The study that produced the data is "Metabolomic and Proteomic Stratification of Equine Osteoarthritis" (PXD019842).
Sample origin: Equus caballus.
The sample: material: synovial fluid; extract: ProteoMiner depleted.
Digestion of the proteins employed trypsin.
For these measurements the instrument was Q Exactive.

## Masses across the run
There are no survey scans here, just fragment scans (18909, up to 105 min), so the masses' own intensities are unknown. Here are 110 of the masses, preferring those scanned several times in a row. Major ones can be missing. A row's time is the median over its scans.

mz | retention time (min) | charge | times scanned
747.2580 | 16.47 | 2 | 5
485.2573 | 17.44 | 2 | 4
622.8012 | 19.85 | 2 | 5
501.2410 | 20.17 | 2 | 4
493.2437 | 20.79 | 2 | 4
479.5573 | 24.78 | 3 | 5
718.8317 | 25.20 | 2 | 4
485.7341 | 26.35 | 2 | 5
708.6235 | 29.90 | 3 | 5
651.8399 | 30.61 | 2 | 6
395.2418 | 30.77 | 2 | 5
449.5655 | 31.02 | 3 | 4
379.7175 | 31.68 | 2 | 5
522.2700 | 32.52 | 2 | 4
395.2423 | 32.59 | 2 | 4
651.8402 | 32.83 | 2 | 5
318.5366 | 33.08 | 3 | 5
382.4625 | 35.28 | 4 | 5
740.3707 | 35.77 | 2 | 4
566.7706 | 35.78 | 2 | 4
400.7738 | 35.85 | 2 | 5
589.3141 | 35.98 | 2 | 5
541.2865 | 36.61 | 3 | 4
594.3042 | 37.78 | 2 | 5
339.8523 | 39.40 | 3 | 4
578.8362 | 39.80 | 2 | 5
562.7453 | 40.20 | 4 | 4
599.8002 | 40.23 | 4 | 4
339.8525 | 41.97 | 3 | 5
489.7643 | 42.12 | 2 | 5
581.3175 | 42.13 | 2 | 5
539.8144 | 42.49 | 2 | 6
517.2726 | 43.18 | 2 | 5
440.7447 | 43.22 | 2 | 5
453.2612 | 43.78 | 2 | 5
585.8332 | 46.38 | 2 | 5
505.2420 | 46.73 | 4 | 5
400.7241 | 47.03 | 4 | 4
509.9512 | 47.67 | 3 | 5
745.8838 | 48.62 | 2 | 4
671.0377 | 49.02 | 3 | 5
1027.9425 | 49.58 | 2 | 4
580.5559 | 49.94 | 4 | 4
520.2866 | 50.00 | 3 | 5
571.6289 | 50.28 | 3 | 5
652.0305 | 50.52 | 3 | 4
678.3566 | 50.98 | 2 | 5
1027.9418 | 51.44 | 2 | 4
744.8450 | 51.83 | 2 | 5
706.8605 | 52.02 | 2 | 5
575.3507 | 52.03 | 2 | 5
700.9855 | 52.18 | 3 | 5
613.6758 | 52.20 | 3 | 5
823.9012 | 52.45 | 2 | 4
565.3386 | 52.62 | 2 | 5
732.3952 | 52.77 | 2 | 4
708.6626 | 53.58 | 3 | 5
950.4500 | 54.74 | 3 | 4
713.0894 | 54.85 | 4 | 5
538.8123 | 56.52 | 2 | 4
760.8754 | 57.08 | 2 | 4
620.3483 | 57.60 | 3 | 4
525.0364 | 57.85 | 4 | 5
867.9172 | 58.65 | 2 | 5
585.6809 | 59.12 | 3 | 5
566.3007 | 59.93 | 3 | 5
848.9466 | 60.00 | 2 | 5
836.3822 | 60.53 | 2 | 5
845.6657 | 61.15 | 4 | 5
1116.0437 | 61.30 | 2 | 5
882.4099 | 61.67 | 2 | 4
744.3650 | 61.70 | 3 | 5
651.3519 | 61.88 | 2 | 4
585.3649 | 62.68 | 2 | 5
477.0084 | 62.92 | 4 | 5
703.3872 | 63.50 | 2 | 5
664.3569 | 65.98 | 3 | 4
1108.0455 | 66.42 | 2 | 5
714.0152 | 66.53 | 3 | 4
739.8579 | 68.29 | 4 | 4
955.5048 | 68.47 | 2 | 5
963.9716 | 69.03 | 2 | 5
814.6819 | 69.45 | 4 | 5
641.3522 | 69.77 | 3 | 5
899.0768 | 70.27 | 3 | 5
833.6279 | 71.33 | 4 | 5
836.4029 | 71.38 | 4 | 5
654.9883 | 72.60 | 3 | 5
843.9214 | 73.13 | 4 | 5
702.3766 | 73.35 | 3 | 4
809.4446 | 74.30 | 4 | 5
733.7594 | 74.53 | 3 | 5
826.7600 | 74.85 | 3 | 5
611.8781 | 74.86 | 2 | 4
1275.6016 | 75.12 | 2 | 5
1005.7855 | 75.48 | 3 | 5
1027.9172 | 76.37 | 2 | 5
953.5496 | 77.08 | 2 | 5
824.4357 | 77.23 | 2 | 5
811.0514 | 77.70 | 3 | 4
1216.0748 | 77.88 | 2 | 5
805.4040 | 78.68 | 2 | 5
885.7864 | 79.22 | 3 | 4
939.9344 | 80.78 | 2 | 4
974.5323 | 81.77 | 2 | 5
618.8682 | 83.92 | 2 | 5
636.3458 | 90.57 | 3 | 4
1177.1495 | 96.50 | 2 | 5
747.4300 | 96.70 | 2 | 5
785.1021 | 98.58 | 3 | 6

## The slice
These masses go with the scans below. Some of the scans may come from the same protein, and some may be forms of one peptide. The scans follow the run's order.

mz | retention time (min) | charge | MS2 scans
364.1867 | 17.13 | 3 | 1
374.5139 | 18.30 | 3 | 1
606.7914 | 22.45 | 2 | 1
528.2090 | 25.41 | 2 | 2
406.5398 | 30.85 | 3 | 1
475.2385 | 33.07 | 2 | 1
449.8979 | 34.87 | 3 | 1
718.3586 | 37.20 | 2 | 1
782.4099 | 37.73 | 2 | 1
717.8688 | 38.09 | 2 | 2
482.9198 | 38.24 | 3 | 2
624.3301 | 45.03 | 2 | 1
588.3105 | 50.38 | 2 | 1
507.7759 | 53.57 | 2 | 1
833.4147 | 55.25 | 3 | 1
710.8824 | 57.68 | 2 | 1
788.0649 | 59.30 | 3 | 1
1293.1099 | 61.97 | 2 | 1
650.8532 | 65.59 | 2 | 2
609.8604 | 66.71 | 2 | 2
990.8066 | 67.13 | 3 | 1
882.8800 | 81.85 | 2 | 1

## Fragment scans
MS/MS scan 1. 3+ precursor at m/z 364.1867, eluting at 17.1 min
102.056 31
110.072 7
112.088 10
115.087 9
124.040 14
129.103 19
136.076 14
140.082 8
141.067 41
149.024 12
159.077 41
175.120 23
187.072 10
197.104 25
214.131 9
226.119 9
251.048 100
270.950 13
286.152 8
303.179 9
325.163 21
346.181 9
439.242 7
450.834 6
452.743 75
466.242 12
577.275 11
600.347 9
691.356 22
Marked peaks: 175.120 y1 +R, 303.179 y2 +Q, 466.242 y3 +Y, 691.356 y5 +PQ, 346.181 y5 2+, 452.743 y7 2+ +GR, 187.072 b2 +GE, 286.152 y2-NH3, 577.275 y4-NH3, 159.077 a2, 214.131 internal-GR, 226.119 internal-PQ, 439.242 internal-GRPQ, 102.056 immonium E, 112.088 immonium R-NH3, 136.076 immonium Y
Best candidate: GEGRPQYQR 99%

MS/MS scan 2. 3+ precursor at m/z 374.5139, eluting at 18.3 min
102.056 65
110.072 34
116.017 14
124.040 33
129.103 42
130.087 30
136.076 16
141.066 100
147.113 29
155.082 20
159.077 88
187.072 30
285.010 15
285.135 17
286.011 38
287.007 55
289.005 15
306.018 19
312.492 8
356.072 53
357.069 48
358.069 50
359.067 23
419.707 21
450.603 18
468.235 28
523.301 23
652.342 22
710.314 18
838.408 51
Marked peaks: 147.113 y1 +K, 523.301 y4 +GRY, 652.342 y5 +E, 838.408 y7 +GE, 419.707 y7 2+, 468.235 y8 2+ +P, 312.492 y8 3+, 187.072 b2 +GE, 129.103 y1-H2O, 130.087 y1-NH3, 159.077 a2, 102.056 immonium E, 136.076 immonium Y
Best candidate: GEPGEEGRYK 99%

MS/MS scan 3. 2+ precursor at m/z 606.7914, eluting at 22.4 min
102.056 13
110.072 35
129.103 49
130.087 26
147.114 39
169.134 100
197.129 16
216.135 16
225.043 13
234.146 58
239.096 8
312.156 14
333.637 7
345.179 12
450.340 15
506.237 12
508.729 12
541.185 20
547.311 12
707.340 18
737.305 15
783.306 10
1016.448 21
Marked peaks: 147.114 y1 +K, 234.146 y2 +S, 547.311 y5 +ALE, 707.340 y6 +C(+57.02), 1016.448 y9 +DGH, 508.729 y9 2+, 197.129 b2 +PV, 312.156 b3 +D, 506.237 b5 +GH, 333.637 b6 2+ +C(+57.02), 737.305 b7 +A, 129.103 y1-H2O, 130.087 y1-NH3, 216.135 y2-H2O, 345.179 y3-H2O, 169.134 a2, 102.056 immonium E, 110.072 immonium H
Best candidate: PVDGHC(+57.02)ALESK 99%

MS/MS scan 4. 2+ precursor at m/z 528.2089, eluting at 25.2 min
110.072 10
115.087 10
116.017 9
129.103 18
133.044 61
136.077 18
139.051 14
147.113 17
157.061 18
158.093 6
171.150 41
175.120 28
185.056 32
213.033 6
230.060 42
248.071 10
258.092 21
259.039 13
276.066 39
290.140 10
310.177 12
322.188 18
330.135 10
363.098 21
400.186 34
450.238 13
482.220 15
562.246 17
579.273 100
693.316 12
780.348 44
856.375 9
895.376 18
Marked peaks: 175.120 y1 +R, 322.188 y2 +F, 482.220 y3 +C(+57.02), 579.273 y4 +P, 290.140 y4 2+, 693.316 y5 +N, 780.348 y6 +S, 895.376 y7 +D, 276.066 b2 +C(+57.02)D, 363.098 b3 +S, 158.093 y1-NH3, 562.246 y4-NH3, 133.044 a1, 248.071 a2, 258.092 internal-PC(+57.02)
Best candidate: C(+57.02)DSNPC(+57.02)FR 99%

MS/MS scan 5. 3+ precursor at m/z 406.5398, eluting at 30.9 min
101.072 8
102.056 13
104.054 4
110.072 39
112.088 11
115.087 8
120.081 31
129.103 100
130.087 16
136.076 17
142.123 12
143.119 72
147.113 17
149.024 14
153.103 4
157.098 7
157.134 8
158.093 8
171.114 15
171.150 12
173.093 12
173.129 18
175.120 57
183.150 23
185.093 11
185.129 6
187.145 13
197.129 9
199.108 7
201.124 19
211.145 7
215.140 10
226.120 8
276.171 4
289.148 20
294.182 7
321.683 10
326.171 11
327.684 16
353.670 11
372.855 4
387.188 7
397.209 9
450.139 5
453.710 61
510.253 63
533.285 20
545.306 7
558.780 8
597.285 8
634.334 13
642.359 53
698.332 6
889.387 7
Marked peaks: 175.120 y1 +R, 289.148 y4 2+ +MRD, 353.670 y5 2+ +E, 453.710 y7 2+ +AE, 510.253 y8 2+ +L, 558.780 y9 2+ +P, 372.855 y9 3+, 199.108 b2 +TP, 158.093 y1-NH3, 889.387 y7-NH3, 294.182 b3-H2O, 171.114 a2, 102.056 immonium E, 104.054 immonium M, 112.088 immonium R-NH3
Best candidate: TPLAEEMRDR 99%

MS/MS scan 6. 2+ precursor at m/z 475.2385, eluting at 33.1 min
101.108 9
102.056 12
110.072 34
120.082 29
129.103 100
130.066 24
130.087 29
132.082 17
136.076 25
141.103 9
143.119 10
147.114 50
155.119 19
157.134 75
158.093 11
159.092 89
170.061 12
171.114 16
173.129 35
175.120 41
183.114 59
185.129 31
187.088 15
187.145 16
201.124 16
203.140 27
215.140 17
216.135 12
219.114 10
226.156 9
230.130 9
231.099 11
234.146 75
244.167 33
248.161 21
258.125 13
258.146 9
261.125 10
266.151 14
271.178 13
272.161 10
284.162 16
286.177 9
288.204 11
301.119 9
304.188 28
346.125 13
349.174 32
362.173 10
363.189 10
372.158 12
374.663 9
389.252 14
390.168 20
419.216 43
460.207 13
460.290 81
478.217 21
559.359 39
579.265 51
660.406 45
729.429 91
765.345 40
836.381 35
Marked peaks: 147.114 y1 +K, 363.189 y3 +SE, 478.217 y4 +D, 765.345 y6 +TW, 836.381 y7 +A, 185.129 b2 +LA, 286.177 b3 +T, 129.103 y1-H2O, 130.087 y1-NH3, 258.146 y2-H2O, 460.207 y4-H2O, 231.099 y4-NH3 2+, 374.663 y6-NH3 2+, 157.134 a2, 101.108 immonium K, 102.056 immonium E, 159.092 immonium W
Best candidate: LATWDSEK 99%

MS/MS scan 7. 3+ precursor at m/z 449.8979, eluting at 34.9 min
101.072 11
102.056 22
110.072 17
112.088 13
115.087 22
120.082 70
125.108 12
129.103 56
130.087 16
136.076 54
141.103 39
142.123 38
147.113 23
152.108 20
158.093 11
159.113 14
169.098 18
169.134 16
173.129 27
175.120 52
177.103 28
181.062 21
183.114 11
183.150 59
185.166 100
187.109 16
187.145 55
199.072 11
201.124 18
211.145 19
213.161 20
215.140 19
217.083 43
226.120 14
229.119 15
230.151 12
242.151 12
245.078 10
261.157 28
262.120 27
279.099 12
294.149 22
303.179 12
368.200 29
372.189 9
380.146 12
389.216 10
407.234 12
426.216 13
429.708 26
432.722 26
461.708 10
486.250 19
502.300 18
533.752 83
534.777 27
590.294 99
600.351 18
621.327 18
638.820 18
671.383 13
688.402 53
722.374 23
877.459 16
Marked peaks: 175.120 y1 +R, 303.179 y3 +GA, 368.200 y6 2+ +FRE, 432.722 y7 2+ +E, 533.752 y9 2+ +SD, 590.294 y10 2+ +L, 638.820 y11 2+ +P, 426.216 y11 3+, 169.098 b2 +AP, 158.093 y1-NH3, 141.103 a2, 102.056 immonium E, 112.088 immonium R-NH3, 120.082 immonium F
Best candidate: APLSDEFREGAR 99%

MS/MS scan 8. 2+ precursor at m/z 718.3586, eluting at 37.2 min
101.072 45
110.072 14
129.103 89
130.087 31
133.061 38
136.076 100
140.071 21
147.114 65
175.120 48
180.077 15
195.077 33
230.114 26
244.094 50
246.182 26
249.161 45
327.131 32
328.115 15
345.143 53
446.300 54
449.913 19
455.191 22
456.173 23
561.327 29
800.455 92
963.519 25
Marked peaks: 147.114 y1 +K, 246.182 y2 +V, 446.300 y4 +SL, 561.327 y5 +N(+0.98), 800.455 y8 +PAA, 963.519 y9 +Y, 230.114 b2 +QT, 345.143 b3 +D, 129.103 y1-H2O, 130.087 y1-NH3, 327.131 b3-H2O, 328.115 b3-NH3, 455.191 b4-H2O, 456.173 b4-NH3, 101.072 a1, 244.094 internal-DQ, 136.076 immonium Y
Best candidate: QTDQYPAAN(+0.98)SLVK 99%

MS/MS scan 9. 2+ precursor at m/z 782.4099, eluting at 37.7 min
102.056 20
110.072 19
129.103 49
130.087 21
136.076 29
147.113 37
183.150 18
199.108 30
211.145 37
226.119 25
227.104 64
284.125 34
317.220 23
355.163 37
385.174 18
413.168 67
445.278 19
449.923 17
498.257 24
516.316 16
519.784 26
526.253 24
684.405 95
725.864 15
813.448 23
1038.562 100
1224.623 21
Marked peaks: 147.113 y1 +K, 317.220 y3 +GL, 445.278 y5 +GA, 516.316 y6 +A, 684.405 y8 +PA, 813.448 y9 +E, 1038.562 y11 +PQ, 519.784 y11 2+, 1224.623 y13 +GE, 725.864 y15 2+ +PE, 211.145 b2 +LP, 526.253 b5 +EGE, 129.103 y1-H2O, 130.087 y1-NH3, 183.150 a2, 498.257 a5, 199.108 internal-PE-CO, 226.119 internal-PQ, 227.104 internal-PE, 284.125 internal-PEG, 355.163 internal-EPQ, 413.168 internal-PEGE, 102.056 immonium E
Best candidate: LPEGEPQEPAAGAGLK 99%

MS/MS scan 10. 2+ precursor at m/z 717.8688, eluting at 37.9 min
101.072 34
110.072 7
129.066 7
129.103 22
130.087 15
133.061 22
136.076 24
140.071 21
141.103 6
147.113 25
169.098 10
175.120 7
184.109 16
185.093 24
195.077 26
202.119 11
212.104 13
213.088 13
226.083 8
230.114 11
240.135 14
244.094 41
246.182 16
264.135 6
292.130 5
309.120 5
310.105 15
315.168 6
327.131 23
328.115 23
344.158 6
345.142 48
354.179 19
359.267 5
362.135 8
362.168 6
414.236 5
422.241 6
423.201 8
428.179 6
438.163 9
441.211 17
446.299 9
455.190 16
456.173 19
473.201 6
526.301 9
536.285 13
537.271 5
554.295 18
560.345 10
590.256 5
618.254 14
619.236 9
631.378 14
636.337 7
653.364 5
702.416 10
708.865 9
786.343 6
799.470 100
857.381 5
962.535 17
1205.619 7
Compared with scan 8, the neutral mass is about 0.98 Da lighter. The peaks in common include scan 8's b2, b3, y1, y2 and y4. Shifted by that mass: scan 8's y5 to 560.345, y8 to 799.470, y9 to 962.535.
Marked peaks: 147.113 y1 +K, 246.182 y2 +V, 359.267 y3 +L, 446.299 y4 +S, 560.345 y5 +N, 631.378 y6 +A, 702.416 y7 +A, 799.470 y8 +P, 962.535 y9 +Y, 1205.619 y11 +DQ, 230.114 b2 +QT, 345.142 b3 +D, 473.201 b4 +Q, 129.103 y1-H2O, 130.087 y1-NH3, 212.104 b2-H2O, 213.088 b2-NH3, 327.131 b3-H2O, 328.115 b3-NH3, 455.190 b4-H2O, 456.173 b4-NH3, 618.254 b5-H2O, 619.236 b5-NH3, 786.343 b7-H2O, 857.381 b8-H2O, 101.072 a1, 202.119 a2, 708.865 parent-H2O 2+, 141.103 internal-PA-CO, 169.098 internal-PA, 240.135 internal-PAA, 244.094 internal-DQ, 264.135 internal-QY-CO, 292.130 internal-QY, 315.168 internal-NSL, 344.158 internal-AANS, 354.179 internal-PAAN, 414.236 internal-NSLV, 441.211 internal-PAANS, 554.295 internal-PAANSL, 136.076 immonium Y
Best candidate: QTDQYPAANSLVK 99%

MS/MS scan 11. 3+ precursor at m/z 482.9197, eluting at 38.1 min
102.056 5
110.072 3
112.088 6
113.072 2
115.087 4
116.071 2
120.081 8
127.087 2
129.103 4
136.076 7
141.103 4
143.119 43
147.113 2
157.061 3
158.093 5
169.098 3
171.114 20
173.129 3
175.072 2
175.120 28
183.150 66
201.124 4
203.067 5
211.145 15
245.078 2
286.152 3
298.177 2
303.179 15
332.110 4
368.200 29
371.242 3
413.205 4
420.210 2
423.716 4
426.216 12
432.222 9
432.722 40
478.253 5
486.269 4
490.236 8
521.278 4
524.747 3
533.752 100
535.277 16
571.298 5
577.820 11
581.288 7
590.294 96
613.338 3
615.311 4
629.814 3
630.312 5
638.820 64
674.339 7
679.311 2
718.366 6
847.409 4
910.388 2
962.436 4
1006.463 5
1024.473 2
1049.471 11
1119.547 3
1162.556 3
Compared with scan 7, the neutral mass is about 99.07 Da heavier. Recurring here: scan 7's y1, y3, y6 2+, y7 2+, y9 2+, y10 2+, y11 2+ and y11 3+.
Marked peaks: 175.120 y1 +R, 303.179 y3 +GA, 432.222 y4 +E, 368.200 y6 2+ +FR, 432.722 y7 2+ +E, 490.236 y8 2+ +D, 533.752 y9 2+ +S, 590.294 y10 2+ +L, 638.820 y11 2+ +P, 426.216 y11 3+, 674.339 y12 2+ +A, 171.114 b2 +VA, 158.093 y1-NH3, 286.152 y3-NH3, 571.298 y5-NH3, 718.366 y6-NH3, 847.409 y7-NH3, 423.716 y7-H2O 2+, 962.436 y8-NH3, 1049.471 y9-NH3, 524.747 y9-H2O 2+, 1162.556 y10-NH3, 581.288 y10-H2O 2+, 629.814 y11-H2O 2+, 630.312 y11-NH3 2+, 143.119 a2, 141.103 internal-AP-CO, 169.098 internal-AP, 173.129 internal-LS-CO, 175.072 internal-SD-CO, 183.150 internal-PL-CO, 201.124 internal-LS, 203.067 internal-SD, 211.145 internal-PL, 245.078 internal-DE, 298.177 internal-PLS, 332.110 internal-SDE, 413.205 internal-PLSD, 102.056 immonium E, 112.088 immonium R-NH3, 120.081 immonium F
Best candidate: VAPLSDEFREGAR 99%

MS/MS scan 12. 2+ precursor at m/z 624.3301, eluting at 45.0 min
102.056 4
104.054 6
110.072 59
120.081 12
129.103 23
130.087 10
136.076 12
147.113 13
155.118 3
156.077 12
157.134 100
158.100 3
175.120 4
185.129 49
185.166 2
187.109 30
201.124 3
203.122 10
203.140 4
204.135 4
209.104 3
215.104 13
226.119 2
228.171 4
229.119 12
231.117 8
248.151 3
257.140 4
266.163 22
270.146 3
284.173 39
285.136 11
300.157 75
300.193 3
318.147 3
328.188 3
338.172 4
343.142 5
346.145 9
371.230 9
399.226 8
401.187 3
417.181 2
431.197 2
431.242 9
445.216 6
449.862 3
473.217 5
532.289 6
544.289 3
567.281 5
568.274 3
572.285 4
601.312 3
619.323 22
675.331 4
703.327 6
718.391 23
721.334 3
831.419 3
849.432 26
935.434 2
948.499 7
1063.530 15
Marked peaks: 147.113 y1 +K, 284.173 y2 +H, 431.242 y3 +F, 532.289 y4 +T, 619.323 y5 +S, 718.391 y6 +V, 849.432 y7 +M, 948.499 y8 +V, 1063.530 y9 +D, 185.129 b2 +AL, 300.157 b3 +D, 399.226 b4 +V, 129.103 y1-H2O, 130.087 y1-NH3, 266.163 y2-H2O, 601.312 y5-H2O, 831.419 y7-H2O, 157.134 a2, 371.230 a4, 187.109 internal-VS, 201.124 internal-LD-CO, 203.122 internal-VM-CO, 215.104 internal-DV, 229.119 internal-LD, 231.117 internal-VM, 257.140 internal-FH-CO, 285.136 internal-FH, 318.147 internal-MVS, 328.188 internal-LDV, 346.145 internal-DVM, 445.216 internal-DVMV, 473.217 internal-STFH, 104.054 immonium M, 110.072 immonium H, 120.081 immonium F
Best candidate: ALDVMVSTFHK 99%

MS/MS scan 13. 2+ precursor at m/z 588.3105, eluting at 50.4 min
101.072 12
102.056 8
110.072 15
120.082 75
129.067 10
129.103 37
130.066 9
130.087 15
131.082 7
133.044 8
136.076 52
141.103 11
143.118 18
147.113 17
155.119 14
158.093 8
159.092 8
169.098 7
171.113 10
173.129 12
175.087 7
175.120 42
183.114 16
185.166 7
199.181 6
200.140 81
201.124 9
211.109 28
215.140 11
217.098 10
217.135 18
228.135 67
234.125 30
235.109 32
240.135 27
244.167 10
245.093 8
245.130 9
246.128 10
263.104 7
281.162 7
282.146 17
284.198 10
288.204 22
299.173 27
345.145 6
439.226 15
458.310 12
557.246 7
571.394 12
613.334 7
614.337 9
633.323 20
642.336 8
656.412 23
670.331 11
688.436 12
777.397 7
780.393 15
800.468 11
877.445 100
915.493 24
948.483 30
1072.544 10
Marked peaks: 175.120 y1 +R, 288.204 y2 +L, 633.323 y5 +SEE, 780.393 y6 +F, 877.445 y7 +P, 439.226 y7 2+, 948.483 y8 +A, 228.135 b2 +NL, 299.173 b3 +A, 158.093 y1-NH3, 211.109 b2-NH3, 281.162 b3-H2O, 282.146 b3-NH3, 200.140 a2, 141.103 internal-AP-CO, 169.098 internal-AP, 217.098 internal-FS-H2O, 217.135 internal-PF-CO, 235.109 internal-FS, 245.130 internal-PF, 102.056 immonium E, 120.082 immonium F
Best candidate: NLAPFSEELR 99%

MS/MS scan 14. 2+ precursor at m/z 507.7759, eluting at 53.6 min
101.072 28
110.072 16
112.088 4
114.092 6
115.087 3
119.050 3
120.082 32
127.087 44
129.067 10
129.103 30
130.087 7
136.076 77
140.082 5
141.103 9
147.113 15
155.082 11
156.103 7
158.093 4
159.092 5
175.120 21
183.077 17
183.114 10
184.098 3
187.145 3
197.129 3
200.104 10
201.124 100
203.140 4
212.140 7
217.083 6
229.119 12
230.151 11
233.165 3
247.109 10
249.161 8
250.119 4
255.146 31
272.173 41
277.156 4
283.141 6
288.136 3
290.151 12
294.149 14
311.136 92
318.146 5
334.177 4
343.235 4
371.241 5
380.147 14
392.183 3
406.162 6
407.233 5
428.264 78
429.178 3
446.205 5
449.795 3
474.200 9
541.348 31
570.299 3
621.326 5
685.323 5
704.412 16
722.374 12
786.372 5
Marked peaks: 175.120 y1 +R, 272.173 y2 +P, 371.241 y3 +V, 428.264 y4 +G, 541.348 y5 +L, 704.412 y6 +Y, 183.077 b2 +(-17.03)-QA, 311.136 b3 +Q, 474.200 b4 +Y, 158.093 y1-NH3, 255.146 y2-NH3, 155.082 a2, 283.141 a3, 446.205 a4, 197.129 internal-VP, 200.104 internal-AQ, 249.161 internal-YL-CO, 277.156 internal-YL, 334.177 internal-YLG, 101.072 immonium Q, 112.088 immonium R-NH3, 136.076 immonium Y
Best candidate: (-17.03)-QAQYLGVPR 99%

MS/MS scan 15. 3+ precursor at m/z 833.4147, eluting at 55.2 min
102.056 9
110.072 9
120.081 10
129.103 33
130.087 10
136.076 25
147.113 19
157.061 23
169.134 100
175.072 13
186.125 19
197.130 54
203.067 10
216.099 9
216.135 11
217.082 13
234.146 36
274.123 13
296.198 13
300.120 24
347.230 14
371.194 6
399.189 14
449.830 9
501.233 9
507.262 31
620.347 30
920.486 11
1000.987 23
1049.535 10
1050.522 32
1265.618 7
Marked peaks: 147.113 y1 +K, 234.146 y2 +S, 347.230 y3 +L, 507.262 y4 +C(+57.02), 620.347 y5 +L, 920.486 y8 +SNV, 1049.535 y9 +E, 1265.618 y11 +SE, 1000.987 y17 2+, 1050.522 y18 2+ +V, 203.067 b2 +SD, 300.120 b3 +P, 399.189 b4 +V, 129.103 y1-H2O, 130.087 y1-NH3, 216.135 y2-H2O, 175.072 a2, 371.194 a4, 169.134 internal-PV-CO, 197.130 internal-PV, 217.082 internal-SE, 274.123 internal-LC(+57.02), 296.198 internal-PVV, 102.056 immonium E, 136.076 immonium Y
Best candidate: SDPVVSYRETVSEESNVLC(+57.02)LSK 99%

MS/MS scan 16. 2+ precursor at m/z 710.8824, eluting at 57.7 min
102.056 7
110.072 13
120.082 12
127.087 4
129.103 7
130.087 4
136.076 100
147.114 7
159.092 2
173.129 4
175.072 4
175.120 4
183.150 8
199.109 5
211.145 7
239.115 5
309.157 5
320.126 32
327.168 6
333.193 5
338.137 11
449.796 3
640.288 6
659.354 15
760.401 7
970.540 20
Marked peaks: no ion series assigned
Best candidate: unknown

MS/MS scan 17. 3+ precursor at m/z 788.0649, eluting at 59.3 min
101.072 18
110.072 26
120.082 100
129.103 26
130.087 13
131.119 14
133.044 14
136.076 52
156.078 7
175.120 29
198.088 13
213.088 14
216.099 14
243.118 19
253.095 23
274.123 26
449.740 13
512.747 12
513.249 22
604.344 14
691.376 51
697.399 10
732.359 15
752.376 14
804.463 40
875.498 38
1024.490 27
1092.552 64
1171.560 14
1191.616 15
Marked peaks: 175.120 y1 +R, 604.344 y5, 691.376 y6 +S, 804.463 y7 +L, 875.498 y8 +A, 1092.552 y10 +GC(+57.02), 1191.616 y11 +V, 513.249 b4, 752.376 b7 +PAA, 1024.490 b10 +SQG, 512.747 b10 2+, 1171.560 b11 +F, 198.088 internal-SQ-H2O, 213.088 internal-DP, 216.099 internal-SQ, 253.095 internal-HD, 101.072 immonium Q, 110.072 immonium H, 120.082 immonium F, 133.044 immonium C(cam)
Best candidate: FLHDPAASQGFVGC(+57.02)ALSSTIQR 90%

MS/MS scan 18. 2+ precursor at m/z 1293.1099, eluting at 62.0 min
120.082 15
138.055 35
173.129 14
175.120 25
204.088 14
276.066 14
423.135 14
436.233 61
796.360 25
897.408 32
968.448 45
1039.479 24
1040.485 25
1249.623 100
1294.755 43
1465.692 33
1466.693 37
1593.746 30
Marked peaks: 175.120 y1 +R, 436.233 y3 +FN, 796.360 y7, 897.408 y8 +T, 968.448 y9 +A, 1039.479 y10 +A, 1249.623 y12 +PL, 1465.692 y14 +SE, 1593.746 y15 +Q, 173.129 a2, 276.066 internal-DC(+57.02), 423.135 internal-DC(+57.02)F, 120.082 immonium F, 1040.485 y10 isotope, 1466.693 y14 isotope
Best candidate: SLQDC(+57.02)FLQQSEPLAATSTGDFNR 90%

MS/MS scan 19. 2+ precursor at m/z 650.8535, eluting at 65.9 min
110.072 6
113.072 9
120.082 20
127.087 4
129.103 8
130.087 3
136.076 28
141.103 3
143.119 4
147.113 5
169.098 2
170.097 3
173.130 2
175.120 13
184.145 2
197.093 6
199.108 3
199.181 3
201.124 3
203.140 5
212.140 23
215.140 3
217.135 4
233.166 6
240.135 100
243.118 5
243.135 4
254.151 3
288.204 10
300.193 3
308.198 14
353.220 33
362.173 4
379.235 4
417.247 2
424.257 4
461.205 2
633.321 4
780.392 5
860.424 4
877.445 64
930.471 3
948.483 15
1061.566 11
Against scan 13, the neutral mass is about 125.09 Da heavier. Recurring here: scan 13's y1, y2, y5, y6, y7 and y8. Moved by the same mass: that scan's b2 to 353.220 (b3 here), b3 to 424.257 (b4 here).
Marked peaks: 175.120 y1 +R, 288.204 y2 +L, 417.247 y3 +E, 633.321 y5 +SE, 780.392 y6 +F, 877.445 y7 +P, 948.483 y8 +A, 1061.566 y9 +L, 240.135 b2 +(+26.02)-VN, 353.220 b3 +L, 424.257 b4 +A, 860.424 y7-NH3, 930.471 y8-H2O, 212.140 a2, 141.103 internal-AP-CO, 169.098 internal-AP, 215.140 internal-EL-CO, 243.135 internal-EL, 461.205 internal-PFSE, 120.082 immonium F
Best candidate: (+26.02)-VNLAPFSEELR 85%; alternatively another sequence or form 15%

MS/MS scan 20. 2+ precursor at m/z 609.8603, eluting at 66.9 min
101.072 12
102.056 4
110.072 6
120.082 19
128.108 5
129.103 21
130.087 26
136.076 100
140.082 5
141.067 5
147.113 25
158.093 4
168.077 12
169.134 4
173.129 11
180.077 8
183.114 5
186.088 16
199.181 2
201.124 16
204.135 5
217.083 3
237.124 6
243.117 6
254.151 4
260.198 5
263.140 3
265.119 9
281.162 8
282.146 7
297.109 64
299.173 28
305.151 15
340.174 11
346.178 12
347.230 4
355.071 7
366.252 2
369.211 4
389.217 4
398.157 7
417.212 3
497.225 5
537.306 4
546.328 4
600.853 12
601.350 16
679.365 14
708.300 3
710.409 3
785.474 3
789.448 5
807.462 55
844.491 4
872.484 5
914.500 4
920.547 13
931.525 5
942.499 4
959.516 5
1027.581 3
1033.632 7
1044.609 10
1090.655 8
Marked peaks: 147.113 y1 +K, 260.198 y2 +L, 347.230 y3 +S, 710.409 y6 +VLE(+21.98), 807.462 y7 +P, 920.547 y8 +L, 1033.632 y9 +L, 1090.655 y10 +G, 186.088 b2 +QG, 299.173 b3 +L, 872.484 b8, 959.516 b9 +S, 129.103 y1-H2O, 130.087 y1-NH3, 789.448 y7-H2O, 168.077 b2-H2O, 281.162 b3-H2O, 282.146 b3-NH3, 942.499 b9-NH3, 101.072 a1, 158.093 a2, 844.491 a8, 931.525 a9, 600.853 parent-H2O 2+, 601.350 parent-NH3 2+
Best candidate: QGLLPVLESLK + a sodium ion in place of a proton (+21.982 Da) (site open) 90%

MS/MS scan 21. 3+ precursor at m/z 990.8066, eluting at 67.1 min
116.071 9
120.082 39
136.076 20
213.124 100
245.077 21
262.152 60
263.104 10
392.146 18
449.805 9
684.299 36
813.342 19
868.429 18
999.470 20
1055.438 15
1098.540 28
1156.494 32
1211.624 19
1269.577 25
Marked peaks: 262.152 y2 +SR, 684.299 y6, 813.342 y7 +E, 1055.438 y9 +NQ, 1156.494 y10 +T, 1269.577 y11 +I, 868.429 b8, 999.470 b9 +M, 1098.540 b10 +V, 1211.624 b11 +I, 245.077 internal-DE, 263.104 internal-FD, 392.146 internal-FDE, 120.082 immonium F, 136.076 immonium Y
Best candidate: RNAPLDSNMVIFDEVITNQEGSYDSR 90%

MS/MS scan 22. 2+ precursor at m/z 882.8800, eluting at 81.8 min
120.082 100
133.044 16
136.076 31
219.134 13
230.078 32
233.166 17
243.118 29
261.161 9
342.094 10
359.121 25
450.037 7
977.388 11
Marked peaks: 219.134 y2 +LS, 230.078 b2 +DN, 359.121 b3 +E, 977.388 b8, 342.094 b3-NH3, 233.166 internal-FL-CO, 261.161 internal-FL, 120.082 immonium F, 133.044 immonium C(cam), 136.076 immonium Y
Best candidate: DNEVDFQEYC(+57.02)VFLS 90%

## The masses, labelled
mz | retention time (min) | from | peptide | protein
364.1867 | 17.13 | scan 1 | GEGRPQYQR | FUCA1
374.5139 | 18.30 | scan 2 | GEPGEEGRYK | ADIB
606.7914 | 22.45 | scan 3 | PVDGHC(+57.02)ALESK | HABP2
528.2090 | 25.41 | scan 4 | C(+57.02)DSNPC(+57.02)FR | THBS4
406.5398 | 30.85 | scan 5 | TPLAEEMRDR | APOA1
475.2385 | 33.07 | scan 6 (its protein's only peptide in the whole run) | LATWDSEK | GRID1 (rests on one peptide)
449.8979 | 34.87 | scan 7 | APLSDEFREGAR | APOA1
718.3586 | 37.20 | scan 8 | QTDQYPAAN(+0.98)SLVK | ADIB
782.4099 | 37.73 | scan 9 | LPEGEPQEPAAGAGLK | AHNAK nucleoprotein 2 (A0A5F5PN84)
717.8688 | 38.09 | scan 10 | QTDQYPAANSLVK | ADIB
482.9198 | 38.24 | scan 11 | VAPLSDEFREGAR | APOA1
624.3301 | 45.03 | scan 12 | ALDVMVSTFHK | S100A4
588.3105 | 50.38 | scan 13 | NLAPFSEELR | APOA1
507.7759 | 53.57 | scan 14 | (-17.03)-QAQYLGVPR | adenosylhomocysteinase (A0A3Q2HUY8)
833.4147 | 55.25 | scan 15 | SDPVVSYRETVSEESNVLC(+57.02)LSK | EEF2
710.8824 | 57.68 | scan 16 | unknown | -
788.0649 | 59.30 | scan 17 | FLHDPAASQGFVGC(+57.02)ALSSTIQR | SELENBP1
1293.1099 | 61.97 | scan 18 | SLQDC(+57.02)FLQQSEPLAATSTGDFNR | THBS4
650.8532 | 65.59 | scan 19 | (+26.02)-VNLAPFSEELR | APOA1
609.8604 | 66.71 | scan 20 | QGLLPVLESLK with a sodium ion in place of a proton (+21.982 Da); the site is not settled | APOA1
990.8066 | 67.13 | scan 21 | RNAPLDSNMVIFDEVITNQEGSYDSR | C1QA
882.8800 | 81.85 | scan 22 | DNEVDFQEYC(+57.02)VFLS | S100A4

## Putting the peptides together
- Scans 2, 8 and 10: 2 peptides of Adiponectin B (ADIB, A0A3B0ITF5). These scans cover residues 124-133 and 145-157 of its 263 residues.
- Scans 4 and 18: 2 peptides of Thrombospondin-4 (THBS4, F7E0P3). These scans cover residues 199-221 and 290-297 of its 961 residues.
- Scans 5, 13, 19 and 20: 4 peptides of Apolipoprotein A-I (APOA1, A0A9L0RR06). These scans cover residues 150-159, 169-179 and 224-234 of its 251 residues.
- Scans 7 and 11: 2 peptides of Apolipoprotein A-I (APOA1, A0A3Q2KK07). These scans cover residues 120-132 of its 244 residues.
- Scans 12 and 22: 2 peptides of Protein S100 (S100A4, F6UF75). These scans cover residues 8-18 and 67-80 of its 101 residues.